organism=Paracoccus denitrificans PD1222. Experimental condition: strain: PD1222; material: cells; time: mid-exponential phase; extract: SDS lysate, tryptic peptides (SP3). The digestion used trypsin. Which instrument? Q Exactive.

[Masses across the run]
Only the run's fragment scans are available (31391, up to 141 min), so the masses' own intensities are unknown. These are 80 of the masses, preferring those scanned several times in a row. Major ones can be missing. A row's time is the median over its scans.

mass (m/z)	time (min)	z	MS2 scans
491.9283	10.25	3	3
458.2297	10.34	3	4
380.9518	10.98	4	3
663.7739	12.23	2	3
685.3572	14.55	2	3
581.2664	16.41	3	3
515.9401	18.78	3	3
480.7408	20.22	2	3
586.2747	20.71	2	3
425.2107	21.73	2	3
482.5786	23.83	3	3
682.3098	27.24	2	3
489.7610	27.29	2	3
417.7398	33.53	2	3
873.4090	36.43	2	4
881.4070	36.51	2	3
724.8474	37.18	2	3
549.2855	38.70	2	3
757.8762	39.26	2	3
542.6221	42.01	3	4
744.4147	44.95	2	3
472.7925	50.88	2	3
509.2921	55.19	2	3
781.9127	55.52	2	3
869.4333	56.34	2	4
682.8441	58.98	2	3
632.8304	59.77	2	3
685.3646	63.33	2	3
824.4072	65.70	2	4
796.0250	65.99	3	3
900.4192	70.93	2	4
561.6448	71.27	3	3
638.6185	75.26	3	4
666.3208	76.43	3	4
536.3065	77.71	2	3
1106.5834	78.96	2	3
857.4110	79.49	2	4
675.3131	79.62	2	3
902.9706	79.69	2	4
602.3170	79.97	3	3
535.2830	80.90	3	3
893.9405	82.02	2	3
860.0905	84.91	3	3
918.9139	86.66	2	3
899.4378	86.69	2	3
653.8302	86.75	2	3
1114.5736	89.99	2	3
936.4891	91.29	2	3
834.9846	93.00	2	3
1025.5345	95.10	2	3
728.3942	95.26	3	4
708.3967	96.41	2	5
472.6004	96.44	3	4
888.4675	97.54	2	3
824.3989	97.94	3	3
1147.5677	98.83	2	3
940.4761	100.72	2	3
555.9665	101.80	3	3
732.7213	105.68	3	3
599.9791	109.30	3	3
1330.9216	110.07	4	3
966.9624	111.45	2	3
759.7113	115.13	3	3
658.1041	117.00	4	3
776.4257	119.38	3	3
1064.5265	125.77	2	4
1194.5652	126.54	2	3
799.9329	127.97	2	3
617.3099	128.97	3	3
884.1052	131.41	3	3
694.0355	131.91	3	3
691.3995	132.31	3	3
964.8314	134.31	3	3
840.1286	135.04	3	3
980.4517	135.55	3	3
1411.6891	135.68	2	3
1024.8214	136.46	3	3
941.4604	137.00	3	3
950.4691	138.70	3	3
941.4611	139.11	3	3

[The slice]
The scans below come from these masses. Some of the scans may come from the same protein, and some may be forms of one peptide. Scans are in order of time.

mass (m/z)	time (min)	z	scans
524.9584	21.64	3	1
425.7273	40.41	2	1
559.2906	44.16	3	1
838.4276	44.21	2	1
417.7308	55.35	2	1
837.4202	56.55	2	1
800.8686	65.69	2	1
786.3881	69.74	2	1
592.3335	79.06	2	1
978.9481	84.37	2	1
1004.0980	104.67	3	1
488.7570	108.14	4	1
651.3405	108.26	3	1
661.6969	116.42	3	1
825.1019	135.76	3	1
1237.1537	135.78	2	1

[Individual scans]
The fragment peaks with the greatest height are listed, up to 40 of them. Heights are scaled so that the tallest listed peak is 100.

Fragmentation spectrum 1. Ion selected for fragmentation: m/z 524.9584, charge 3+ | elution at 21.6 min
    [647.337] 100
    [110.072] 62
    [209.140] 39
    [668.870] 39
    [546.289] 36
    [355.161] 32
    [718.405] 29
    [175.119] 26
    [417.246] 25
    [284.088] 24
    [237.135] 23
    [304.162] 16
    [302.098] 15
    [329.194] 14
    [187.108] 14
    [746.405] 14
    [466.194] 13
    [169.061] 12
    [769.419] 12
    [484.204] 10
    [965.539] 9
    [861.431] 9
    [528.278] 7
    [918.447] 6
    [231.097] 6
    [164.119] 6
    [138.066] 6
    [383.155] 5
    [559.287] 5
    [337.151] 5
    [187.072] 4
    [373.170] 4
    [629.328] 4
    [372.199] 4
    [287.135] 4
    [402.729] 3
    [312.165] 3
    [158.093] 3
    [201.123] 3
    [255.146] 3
Likeliest peptide: HVTNRPVPLTEGPR 99%
From: UDP-glucose 4-epimerase (Pden_2296, A1B4E3)
Explained peaks:
- immonium H, 110.07
- y1-NH3, 158.09
- y1, 175.12
- internal VT, 201.12
- a2, 209.14
- internal TE, 231.10
- b2, 237.14
- y2-NH3, 255.15
- y3-NH3, 312.17
- y3, 329.19
- internal TNR, 372.20
- b7++, 402.73
- y5, 559.29
- y12++, 668.87
- y13++, 718.41
- y7, 769.42
- y9, 965.54
Probable second peptide in the scan: EGDVTEIER, charge 2, m/z 524.25; its peaks: b2 187.07, b3 302.10, y2 304.16, y3 417.25, y4 546.29, y5 647.34, y6 746.41, y7 861.43

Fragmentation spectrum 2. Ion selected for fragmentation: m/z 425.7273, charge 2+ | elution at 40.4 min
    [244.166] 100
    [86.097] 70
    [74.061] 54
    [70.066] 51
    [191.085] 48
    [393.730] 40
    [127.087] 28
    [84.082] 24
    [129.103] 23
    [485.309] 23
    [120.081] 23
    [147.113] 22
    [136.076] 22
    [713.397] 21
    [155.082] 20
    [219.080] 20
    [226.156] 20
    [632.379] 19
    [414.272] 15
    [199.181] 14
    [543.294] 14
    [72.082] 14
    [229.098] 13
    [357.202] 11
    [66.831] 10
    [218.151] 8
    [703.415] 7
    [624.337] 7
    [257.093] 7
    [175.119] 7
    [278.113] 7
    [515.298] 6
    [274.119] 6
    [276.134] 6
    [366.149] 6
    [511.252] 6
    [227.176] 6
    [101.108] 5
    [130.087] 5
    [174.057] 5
Likeliest peptide: M[+15.9949]AFAGLPK 99%
From: Cytochrome c-552 (cycM, P54820)
Explained peaks:
- immonium P, 70.07
- immonium K-NH3, 84.08
- immonium L/I, 86.10
- immonium K, 101.11
- immonium F, 120.08
- y1-H2O, 129.10
- y1-NH3, 130.09
- y1, 147.11
- b2-CH4SO, 155.08
- a2, 191.09
- b2, 219.08
- y2-H2O, 226.16
- y2, 244.17
- internal FAG, 276.13
- b3, 366.15
- precursor-CH4SO++, 393.73
- y4, 414.27
- y5, 485.31
- b6-CH4SO, 543.29
- y6, 632.38
- y7, 703.42

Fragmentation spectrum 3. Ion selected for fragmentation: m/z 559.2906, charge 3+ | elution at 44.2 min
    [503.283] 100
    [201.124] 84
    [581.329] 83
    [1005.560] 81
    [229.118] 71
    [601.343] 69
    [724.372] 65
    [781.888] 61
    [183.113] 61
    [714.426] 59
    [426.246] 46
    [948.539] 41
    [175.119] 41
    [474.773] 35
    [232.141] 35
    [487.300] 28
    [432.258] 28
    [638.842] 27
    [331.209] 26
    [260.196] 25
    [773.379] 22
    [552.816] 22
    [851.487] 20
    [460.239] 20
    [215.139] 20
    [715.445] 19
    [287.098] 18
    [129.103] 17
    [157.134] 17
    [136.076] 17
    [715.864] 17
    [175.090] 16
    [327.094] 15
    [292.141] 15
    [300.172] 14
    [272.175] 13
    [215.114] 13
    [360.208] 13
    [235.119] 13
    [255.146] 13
Likeliest peptide: LDGNDGVGPHLNGVVGR 99%
From: Cytochrome c-552 (cycM, P54820)
Explained peaks:
- y1, 175.12
- a2, 201.12
- y2-NH3, 215.11
- b2, 229.12
- y2, 232.14
- internal PH, 235.12
- internal DGN, 287.10
- internal GPH, 292.14
- y3, 331.21
- y8++, 426.25
- y9++, 474.77
- y5, 487.30
- y10++, 503.28
- y11++, 552.82
- y12++, 581.33
- y6, 601.34
- y13++, 638.84
- y7, 714.43
- y15-NH3++, 715.86
- y15++, 724.37
- y16-NH3++, 773.38
- y16++, 781.89
- y8, 851.49
- y9, 948.54
- y10, 1005.56

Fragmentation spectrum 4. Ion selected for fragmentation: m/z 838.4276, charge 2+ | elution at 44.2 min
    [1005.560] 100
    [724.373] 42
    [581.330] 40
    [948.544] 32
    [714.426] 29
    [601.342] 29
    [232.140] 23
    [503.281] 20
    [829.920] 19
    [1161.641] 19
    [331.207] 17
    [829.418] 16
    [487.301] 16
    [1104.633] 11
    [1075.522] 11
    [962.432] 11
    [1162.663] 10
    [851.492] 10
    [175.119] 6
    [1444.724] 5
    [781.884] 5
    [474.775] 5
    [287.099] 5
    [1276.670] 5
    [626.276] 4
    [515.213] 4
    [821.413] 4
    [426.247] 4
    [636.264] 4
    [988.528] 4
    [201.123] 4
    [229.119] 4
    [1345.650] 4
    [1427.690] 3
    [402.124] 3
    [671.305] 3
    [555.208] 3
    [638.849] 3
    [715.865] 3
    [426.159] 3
The same neutral mass as scan 3, at another charge and at about the same time. Recurring here: that scan's y9, y9++, y10, y10++, y12++, y13++, y15++ and y16++.
Likeliest peptide: LDGNDGVGPHLNGVVGR 99%
From: Cytochrome c-552 (cycM, P54820)
Explained peaks:
- y1, 175.12
- a2, 201.12
- b2, 229.12
- y2, 232.14
- internal DGN, 287.10
- y3, 331.21
- internal DGND, 402.12
- y8++, 426.25
- y9++, 474.78
- y5, 487.30
- y10++, 503.28
- b5, 515.21
- b6-NH3, 555.21
- y12++, 581.33
- y6, 601.34
- y13++, 638.85
- b7, 671.31
- y7, 714.43
- y15-NH3++, 715.87
- y15++, 724.37
- y16++, 781.88
- precursor-H2O++, 829.42
- precursor-NH3++, 829.92
- y8, 851.49
- y9, 948.54
- b10, 962.43
- y10-NH3, 988.53
- y10, 1005.56
- b11, 1075.52
- y11, 1104.63
- y12, 1161.64
- y13, 1276.67
- b14, 1345.65
- b15-NH3, 1427.69
- b15, 1444.72

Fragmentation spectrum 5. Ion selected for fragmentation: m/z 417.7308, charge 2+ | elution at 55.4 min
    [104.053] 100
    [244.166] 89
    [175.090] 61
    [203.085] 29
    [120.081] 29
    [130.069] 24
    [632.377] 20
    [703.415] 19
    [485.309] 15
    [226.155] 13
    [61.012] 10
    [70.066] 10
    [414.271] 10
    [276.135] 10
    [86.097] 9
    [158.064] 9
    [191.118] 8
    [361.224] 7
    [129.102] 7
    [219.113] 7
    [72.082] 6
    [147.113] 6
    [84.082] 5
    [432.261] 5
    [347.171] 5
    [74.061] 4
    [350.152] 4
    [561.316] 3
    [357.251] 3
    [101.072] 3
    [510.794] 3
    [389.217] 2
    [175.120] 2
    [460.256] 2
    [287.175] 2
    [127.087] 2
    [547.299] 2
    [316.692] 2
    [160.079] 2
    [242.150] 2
Relative to scan 2, the neutral mass is about 15.99 Da lighter. Recurring here: scan 2's y1, y2, y4, y5, y6 and y7. Moved by the same mass: scan 2's b2 to 203.09, b3 to 350.15.
Likeliest peptide: MAFAGLPK 99%
From: Cytochrome c-552 (cycM, P54820)
Explained peaks:
- immonium P, 70.07
- immonium K-NH3, 84.08
- immonium L/I, 86.10
- immonium M, 104.05
- immonium F, 120.08
- y1-H2O, 129.10
- y1, 147.11
- a2, 175.09
- internal AF-CO, 191.12
- b2, 203.09
- internal AF, 219.11
- y2-H2O, 226.16
- internal AGL, 242.15
- y2, 244.17
- internal FAG, 276.14
- y6++, 316.69
- internal AFAG, 347.17
- b3, 350.15
- y3, 357.25
- internal FAGL, 389.22
- y4, 414.27
- y5, 485.31
- y6, 632.38
- y7, 703.42

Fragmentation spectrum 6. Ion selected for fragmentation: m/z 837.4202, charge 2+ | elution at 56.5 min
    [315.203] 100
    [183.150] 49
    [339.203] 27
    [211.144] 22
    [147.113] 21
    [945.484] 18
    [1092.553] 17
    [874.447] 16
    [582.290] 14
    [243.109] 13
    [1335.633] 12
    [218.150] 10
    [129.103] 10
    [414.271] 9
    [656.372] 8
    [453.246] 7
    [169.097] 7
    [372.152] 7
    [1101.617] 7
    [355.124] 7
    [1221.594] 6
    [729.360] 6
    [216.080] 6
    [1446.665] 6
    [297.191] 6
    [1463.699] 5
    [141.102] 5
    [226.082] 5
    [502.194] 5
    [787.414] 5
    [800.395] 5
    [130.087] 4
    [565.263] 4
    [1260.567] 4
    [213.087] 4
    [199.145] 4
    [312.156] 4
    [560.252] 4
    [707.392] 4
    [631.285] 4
Likeliest peptide: PIQNEFASMNQVPAK 90%
Explained peaks:
- y1-H2O, 129.10
- y1-NH3, 130.09
- internal PA-CO, 141.10
- y1, 147.11
- internal PA, 169.10
- a2, 183.15
- b2, 211.14
- y2, 218.15
- internal QN, 243.11
- y3-H2O, 297.19
- y3, 315.20
- b3, 339.20
- internal QNE, 372.15
- y4, 414.27
- b4, 453.25
- b5-NH3, 565.26
- b5, 582.29
- y6, 656.37
- b6, 729.36
- y7, 787.41
- b7, 800.40
- y8, 874.45
- y9, 945.48
- y10, 1092.55
- y11, 1221.59
- b11, 1260.57
- y12, 1335.63
- y13-NH3, 1446.67
- y13, 1463.70

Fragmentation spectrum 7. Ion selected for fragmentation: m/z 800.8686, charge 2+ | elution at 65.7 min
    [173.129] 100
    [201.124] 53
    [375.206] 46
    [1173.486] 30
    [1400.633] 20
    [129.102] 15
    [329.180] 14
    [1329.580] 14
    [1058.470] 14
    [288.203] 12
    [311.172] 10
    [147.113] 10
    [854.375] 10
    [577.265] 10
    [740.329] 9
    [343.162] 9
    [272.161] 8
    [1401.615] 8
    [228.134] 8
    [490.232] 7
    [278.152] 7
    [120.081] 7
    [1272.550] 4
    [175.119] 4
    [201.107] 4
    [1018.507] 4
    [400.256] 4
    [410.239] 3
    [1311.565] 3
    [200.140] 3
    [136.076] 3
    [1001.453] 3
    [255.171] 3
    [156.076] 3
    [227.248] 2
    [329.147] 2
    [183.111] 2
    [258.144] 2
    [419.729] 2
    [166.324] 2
Likeliest peptide: TVAGVDGFNYSDPMK 99%
From: Cytochrome c-552 (cycM, P54820)
Explained peaks:
- immonium F, 120.08
- y1-H2O, 129.10
- immonium Y, 136.08
- y1, 147.11
- a2, 173.13
- b2-H2O, 183.11
- b2, 201.12
- internal VAG, 228.13
- b3, 272.16
- y2, 278.15
- b4-H2O, 311.17
- internal GVDG, 329.15
- b4, 329.18
- internal AGVD, 343.16
- y3, 375.21
- b5-H2O, 410.24
- y4, 490.23
- y5, 577.27
- y6, 740.33
- y7, 854.38
- y8, 1001.45
- y9, 1058.47
- y10, 1173.49
- y11, 1272.55
- y12-H2O, 1311.57
- y12, 1329.58
- y13, 1400.63

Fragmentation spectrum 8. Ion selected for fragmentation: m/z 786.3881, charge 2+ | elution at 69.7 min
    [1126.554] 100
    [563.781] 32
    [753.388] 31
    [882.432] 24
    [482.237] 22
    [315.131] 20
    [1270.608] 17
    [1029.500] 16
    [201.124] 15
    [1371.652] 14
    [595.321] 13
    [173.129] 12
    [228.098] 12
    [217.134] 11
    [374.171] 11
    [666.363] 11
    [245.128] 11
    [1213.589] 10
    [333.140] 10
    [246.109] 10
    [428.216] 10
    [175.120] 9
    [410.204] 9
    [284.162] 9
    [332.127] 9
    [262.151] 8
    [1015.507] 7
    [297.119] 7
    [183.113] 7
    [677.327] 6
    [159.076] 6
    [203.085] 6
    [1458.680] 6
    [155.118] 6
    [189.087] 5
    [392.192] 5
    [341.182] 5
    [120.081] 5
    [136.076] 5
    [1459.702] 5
Likeliest peptide: ISTGSPFESALGYSR 99%
From: Endoribonuclease L-PSP (Pden_0012, A1AXY5)
Explained peaks:
- immonium F, 120.08
- immonium Y, 136.08
- internal TG, 159.08
- a2, 173.13
- y1, 175.12
- b2-H2O, 183.11
- internal ST, 189.09
- b2, 201.12
- internal STG-H2O, 228.10
- y2-NH3, 245.13
- internal STG, 246.11
- y2, 262.15
- b3-H2O, 284.16
- internal STGS, 333.14
- b4-H2O, 341.18
- internal PFE, 374.17
- b5-H2O, 428.22
- y4, 482.24
- y10++, 563.78
- y5, 595.32
- y6, 666.36
- y13-H2O++, 677.33
- y7, 753.39
- y8, 882.43
- y9, 1029.50
- y10, 1126.55
- y11, 1213.59
- y12, 1270.61
- y13, 1371.65
- y14, 1458.68

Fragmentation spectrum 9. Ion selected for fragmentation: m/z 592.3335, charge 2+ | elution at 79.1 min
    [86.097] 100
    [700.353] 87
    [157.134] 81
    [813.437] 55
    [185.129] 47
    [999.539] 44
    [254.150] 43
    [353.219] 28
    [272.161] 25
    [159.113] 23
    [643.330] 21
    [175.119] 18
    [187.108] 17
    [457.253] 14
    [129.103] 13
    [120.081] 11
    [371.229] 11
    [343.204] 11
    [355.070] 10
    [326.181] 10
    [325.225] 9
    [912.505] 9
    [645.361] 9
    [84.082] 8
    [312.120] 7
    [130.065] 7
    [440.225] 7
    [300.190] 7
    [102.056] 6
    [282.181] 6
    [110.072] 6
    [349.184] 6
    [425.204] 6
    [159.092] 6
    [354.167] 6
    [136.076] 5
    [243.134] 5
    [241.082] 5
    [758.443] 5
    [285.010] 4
Likeliest peptide: AISVLGWNPAR 99%
From: UDP-glucose 4-epimerase (Pden_2296, A1B4E3)
Explained peaks:
- immonium L/I, 86.10
- a2, 157.13
- immonium W, 159.09
- internal SV-CO, 159.11
- y1, 175.12
- b2, 185.13
- internal SV, 187.11
- b3-H2O, 254.15
- b3, 272.16
- internal ISV-H2O, 282.18
- internal ISV, 300.19
- y3-NH3, 326.18
- b4-H2O, 353.22
- b4, 371.23
- y4-NH3, 440.23
- y4, 457.25
- y5, 643.33
- y6, 700.35
- y7, 813.44
- y8, 912.51
- y9, 999.54

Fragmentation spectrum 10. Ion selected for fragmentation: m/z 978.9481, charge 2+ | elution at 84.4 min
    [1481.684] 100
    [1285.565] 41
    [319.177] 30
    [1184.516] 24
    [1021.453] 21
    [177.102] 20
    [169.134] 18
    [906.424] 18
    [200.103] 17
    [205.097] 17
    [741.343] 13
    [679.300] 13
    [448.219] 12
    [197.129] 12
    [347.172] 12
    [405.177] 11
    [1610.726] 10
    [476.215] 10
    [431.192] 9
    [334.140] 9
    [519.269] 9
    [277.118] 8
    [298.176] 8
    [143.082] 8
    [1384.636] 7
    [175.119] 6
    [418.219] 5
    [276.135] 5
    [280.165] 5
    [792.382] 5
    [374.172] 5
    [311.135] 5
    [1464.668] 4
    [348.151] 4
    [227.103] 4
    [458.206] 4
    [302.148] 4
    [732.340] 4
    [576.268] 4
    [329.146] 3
Likeliest peptide: AAGFEPVTYDNLC[+57.0215]TGWR 99%
From: UDP-glucose 4-epimerase (Pden_2296, A1B4E3)
Explained peaks:
- b2, 143.08
- internal PV-CO, 169.13
- y1, 175.12
- internal GF-CO, 177.10
- internal PV, 197.13
- b3, 200.10
- internal GF, 205.10
- internal EP, 227.10
- internal AGF, 276.14
- internal FE, 277.12
- internal PVT-H2O, 280.17
- internal PVT, 298.18
- a4, 319.18
- internal GFE, 334.14
- b4, 347.17
- internal FEP, 374.17
- internal AGFE, 405.18
- y3, 418.22
- internal GFEP, 431.19
- a5, 448.22
- b5-H2O, 458.21
- b5, 476.22
- y4, 519.27
- internal PVTYD, 576.27
- y5, 679.30
- y12-H2O++, 732.34
- y12++, 741.34
- y6, 792.38
- y7, 906.42
- y8, 1021.45
- y9, 1184.52
- y10, 1285.57
- y11, 1384.64
- y12-NH3, 1464.67
- y12, 1481.68
- y13, 1610.73

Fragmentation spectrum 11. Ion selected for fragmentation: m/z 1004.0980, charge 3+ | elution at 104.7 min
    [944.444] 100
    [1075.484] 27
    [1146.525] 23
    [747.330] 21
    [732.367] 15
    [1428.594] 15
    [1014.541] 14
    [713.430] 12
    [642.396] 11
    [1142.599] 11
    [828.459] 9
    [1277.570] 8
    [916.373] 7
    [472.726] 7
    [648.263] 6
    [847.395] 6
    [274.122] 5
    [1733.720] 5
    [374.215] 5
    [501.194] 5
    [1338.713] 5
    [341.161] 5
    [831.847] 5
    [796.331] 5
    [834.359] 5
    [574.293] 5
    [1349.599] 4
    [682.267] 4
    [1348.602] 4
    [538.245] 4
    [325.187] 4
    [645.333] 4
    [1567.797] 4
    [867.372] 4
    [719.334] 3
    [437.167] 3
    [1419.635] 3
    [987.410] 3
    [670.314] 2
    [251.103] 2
Likeliest peptide: GPWC[+57.0215]FVSGTTGYDYAAMAMPDSAAEQAR 99%
From: Endoribonuclease L-PSP (Pden_0012, A1AXY5)
Explained peaks:
- internal AAM, 274.12
- b3, 341.16
- y3, 374.22
- internal TGYD, 437.17
- y9++, 472.73
- b4, 501.19
- y10++, 538.25
- y5, 574.29
- y6, 645.33
- b5, 648.26
- a6, 719.33
- y7, 732.37
- b6, 747.33
- b7, 834.36
- y8, 847.40
- y9, 944.44
- y10, 1075.48
- y11, 1146.53
- y12, 1277.57
- y13, 1348.60
- y13 iso1, 1349.60
- y14, 1419.64
- b13, 1428.59
- b16, 1733.72

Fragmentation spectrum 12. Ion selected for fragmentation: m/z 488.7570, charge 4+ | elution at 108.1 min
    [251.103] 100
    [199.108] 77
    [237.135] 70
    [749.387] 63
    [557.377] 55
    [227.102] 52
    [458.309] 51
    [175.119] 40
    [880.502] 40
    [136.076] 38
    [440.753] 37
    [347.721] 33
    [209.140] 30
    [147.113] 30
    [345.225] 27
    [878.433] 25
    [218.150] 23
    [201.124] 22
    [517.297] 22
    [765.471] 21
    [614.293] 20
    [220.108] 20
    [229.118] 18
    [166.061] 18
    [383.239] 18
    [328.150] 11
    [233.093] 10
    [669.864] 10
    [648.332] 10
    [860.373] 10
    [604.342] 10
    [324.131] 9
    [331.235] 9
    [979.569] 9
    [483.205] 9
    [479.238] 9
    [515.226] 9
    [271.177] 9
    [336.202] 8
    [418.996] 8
Likeliest peptide: DYVHVMDLVDAHVLGLR 99%
From: UDP-glucose 4-epimerase (Pden_2296, A1B4E3)
Explained peaks:
- immonium Y, 136.08
- y1, 175.12
- internal DL-CO, 201.12
- internal VH-CO, 209.14
- internal DL, 229.12
- internal VH, 237.14
- a2, 251.10
- y2-NH3, 271.18
- internal DAH, 324.13
- internal VHV, 336.20
- y3, 345.23
- y6++, 347.72
- y7++, 383.24
- y8++, 440.75
- y4, 458.31
- internal HVMD, 483.21
- b4, 515.23
- y5, 557.38
- y11++, 604.34
- b5, 614.29
- y12++, 669.86
- y7, 765.47
- y8, 880.50
- y9, 979.57

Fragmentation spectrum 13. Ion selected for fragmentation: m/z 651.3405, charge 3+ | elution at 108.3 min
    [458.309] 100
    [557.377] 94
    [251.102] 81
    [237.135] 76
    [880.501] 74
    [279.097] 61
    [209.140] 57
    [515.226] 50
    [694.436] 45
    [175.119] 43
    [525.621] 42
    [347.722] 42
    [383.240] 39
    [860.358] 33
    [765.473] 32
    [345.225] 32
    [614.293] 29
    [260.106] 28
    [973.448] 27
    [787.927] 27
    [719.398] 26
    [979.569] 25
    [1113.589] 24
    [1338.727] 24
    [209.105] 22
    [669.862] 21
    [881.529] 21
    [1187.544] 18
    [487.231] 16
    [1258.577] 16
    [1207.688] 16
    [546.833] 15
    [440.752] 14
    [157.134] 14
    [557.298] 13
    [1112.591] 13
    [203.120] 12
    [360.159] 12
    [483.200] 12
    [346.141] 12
Same neutral mass as scan 12, at another charge and at about the same time. Recurring here: that scan's y5, y6++, y7, y7++, y8, y8++, y9 and y12++.
Likeliest peptide: DYVHVMDLVDAHVLGLR 99%
From: UDP-glucose 4-epimerase (Pden_2296, A1B4E3)
Explained peaks:
- y1, 175.12
- internal AH, 209.11
- internal VH-CO, 209.14
- internal VH, 237.14
- a2, 251.10
- b2, 279.10
- y3, 345.23
- internal VMD, 346.14
- y6++, 347.72
- b3-H2O, 360.16
- y7++, 383.24
- y8++, 440.75
- y4, 458.31
- internal HVMD, 483.20
- b8++, 487.23
- b4, 515.23
- y14+++, 525.62
- y10++, 546.83
- y5, 557.38
- b5, 614.29
- y12++, 669.86
- y6, 694.44
- y13++, 719.40
- y7, 765.47
- y14++, 787.93
- b7, 860.36
- y8, 880.50
- b8, 973.45
- y9, 979.57
- b10, 1187.54
- y11, 1207.69
- b11, 1258.58
- y12, 1338.73

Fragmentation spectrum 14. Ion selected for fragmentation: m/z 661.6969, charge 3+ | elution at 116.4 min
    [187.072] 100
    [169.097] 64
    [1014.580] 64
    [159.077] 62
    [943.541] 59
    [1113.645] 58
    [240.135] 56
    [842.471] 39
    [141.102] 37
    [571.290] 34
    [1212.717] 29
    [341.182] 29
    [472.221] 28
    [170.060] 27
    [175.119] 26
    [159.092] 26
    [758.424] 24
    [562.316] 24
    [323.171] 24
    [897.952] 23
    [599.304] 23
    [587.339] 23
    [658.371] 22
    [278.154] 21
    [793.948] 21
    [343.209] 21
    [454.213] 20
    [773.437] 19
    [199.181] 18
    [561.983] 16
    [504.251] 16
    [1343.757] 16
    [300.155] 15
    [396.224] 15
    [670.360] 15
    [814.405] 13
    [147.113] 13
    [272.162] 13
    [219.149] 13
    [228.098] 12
Likeliest peptide: DALPAATMVVAGLIRPEMK 99%
From: Endoribonuclease L-PSP (Pden_0012, A1AXY5)
Explained peaks:
- internal PA-CO, 141.10
- y1, 147.11
- a2, 159.08
- internal PA, 169.10
- b2, 187.07
- internal PAA, 240.14
- a3, 272.16
- y2, 278.15
- b3, 300.16
- internal PAAT, 341.18
- internal PAATM, 472.22
- y4, 504.25
- y16+++, 561.98
- y16+++ iso1, 562.32
- internal PAATMV, 571.29
- y14++, 758.42
- y6, 773.44
- y15++, 793.95
- y16++, 842.47
- y8, 943.54
- y9, 1014.58
- y10, 1113.65
- y11, 1212.72
- y12, 1343.76

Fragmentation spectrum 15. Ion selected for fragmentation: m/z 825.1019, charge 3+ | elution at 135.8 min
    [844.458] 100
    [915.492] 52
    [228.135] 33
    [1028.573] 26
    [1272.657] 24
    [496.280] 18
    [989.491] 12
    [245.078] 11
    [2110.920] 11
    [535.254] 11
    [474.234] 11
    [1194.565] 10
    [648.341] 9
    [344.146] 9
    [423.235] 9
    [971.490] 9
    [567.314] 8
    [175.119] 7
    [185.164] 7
Likeliest peptide: VQYTITDPALVDEIAPVLGEAMK 90%
From: Endoribonuclease L-PSP (Pden_0012, A1AXY5)
Explained peaks:
- b2, 228.14
- internal DE, 245.08
- internal VDE, 344.15
- b4-H2O, 474.23
- y5, 535.25
- internal PVLGEA, 567.31
- y6, 648.34
- y8, 844.46
- y9, 915.49
- b9-H2O, 971.49
- b9, 989.49
- y10, 1028.57
- y12, 1272.66

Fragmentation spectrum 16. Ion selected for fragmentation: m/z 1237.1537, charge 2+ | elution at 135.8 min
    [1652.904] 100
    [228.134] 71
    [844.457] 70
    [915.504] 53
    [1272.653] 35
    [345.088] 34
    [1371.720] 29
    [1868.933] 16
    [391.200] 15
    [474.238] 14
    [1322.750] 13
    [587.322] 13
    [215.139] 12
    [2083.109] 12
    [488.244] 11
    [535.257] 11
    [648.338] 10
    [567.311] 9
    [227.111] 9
The same neutral mass as scan 15, in a different charge state and at about the same time. The peaks in common include that scan's b2, y5, y6, y8, y9 and y12.
Likeliest peptide: VQYTITDPALVDEIAPVLGEAMK 90%
From: Endoribonuclease L-PSP (Pden_0012, A1AXY5)
Explained peaks:
- internal TI, 215.14
- b2, 228.13
- b3, 391.20
- b4-H2O, 474.24
- y5, 535.26
- internal PVLGEA, 567.31
- b5-H2O, 587.32
- y6, 648.34
- y8, 844.46
- y9, 915.50
- y12, 1272.65
- y13, 1371.72
- y16, 1652.90
- y20, 2083.11

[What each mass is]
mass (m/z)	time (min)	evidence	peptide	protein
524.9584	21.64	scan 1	HVTNRPVPLTEGPR	UDP-glucose 4-epimerase (A1B4E3)
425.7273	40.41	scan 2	M[+15.9949]AFAGLPK	cycM
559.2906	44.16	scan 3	LDGNDGVGPHLNGVVGR	cycM
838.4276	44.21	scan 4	LDGNDGVGPHLNGVVGR	cycM
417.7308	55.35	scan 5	MAFAGLPK	cycM
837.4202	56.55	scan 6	PIQNEFASMNQVPAK	-
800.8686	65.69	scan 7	TVAGVDGFNYSDPMK	cycM
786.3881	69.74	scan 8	ISTGSPFESALGYSR	Endoribonuclease L-PSP (A1AXY5)
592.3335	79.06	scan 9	AISVLGWNPAR	UDP-glucose 4-epimerase (A1B4E3)
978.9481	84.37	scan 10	AAGFEPVTYDNLC[+57.0215]TGWR	UDP-glucose 4-epimerase (A1B4E3)
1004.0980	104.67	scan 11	GPWC[+57.0215]FVSGTTGYDYAAMAMPDSAAEQAR	Endoribonuclease L-PSP (A1AXY5)
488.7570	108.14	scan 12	DYVHVMDLVDAHVLGLR	UDP-glucose 4-epimerase (A1B4E3)
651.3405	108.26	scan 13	DYVHVMDLVDAHVLGLR	UDP-glucose 4-epimerase (A1B4E3)
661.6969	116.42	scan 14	DALPAATMVVAGLIRPEMK	Endoribonuclease L-PSP (A1AXY5)
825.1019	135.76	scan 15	VQYTITDPALVDEIAPVLGEAMK	Endoribonuclease L-PSP (A1AXY5)
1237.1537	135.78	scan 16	VQYTITDPALVDEIAPVLGEAMK	Endoribonuclease L-PSP (A1AXY5)

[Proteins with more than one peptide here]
- Scans 1, 9, 10, 12 and 13: 4 peptides of UDP-glucose 4-epimerase (Pden_2296, A1B4E3). These scans cover residues 24-40, 223-239, 273-286 and 301-311 of its 332 residues.
- Scans 2, 3, 4, 5 and 7: 3 peptides of Cytochrome c-552 (cycM, P54820). These scans cover residues 96-127 and 154-161 of its 176 residues.
- Scans 8, 11, 14, 15 and 16: 4 peptides of Endoribonuclease L-PSP (Pden_0012, A1AXY5). These scans cover residues 4-18, 23-50 and 73-114 of its 124 residues.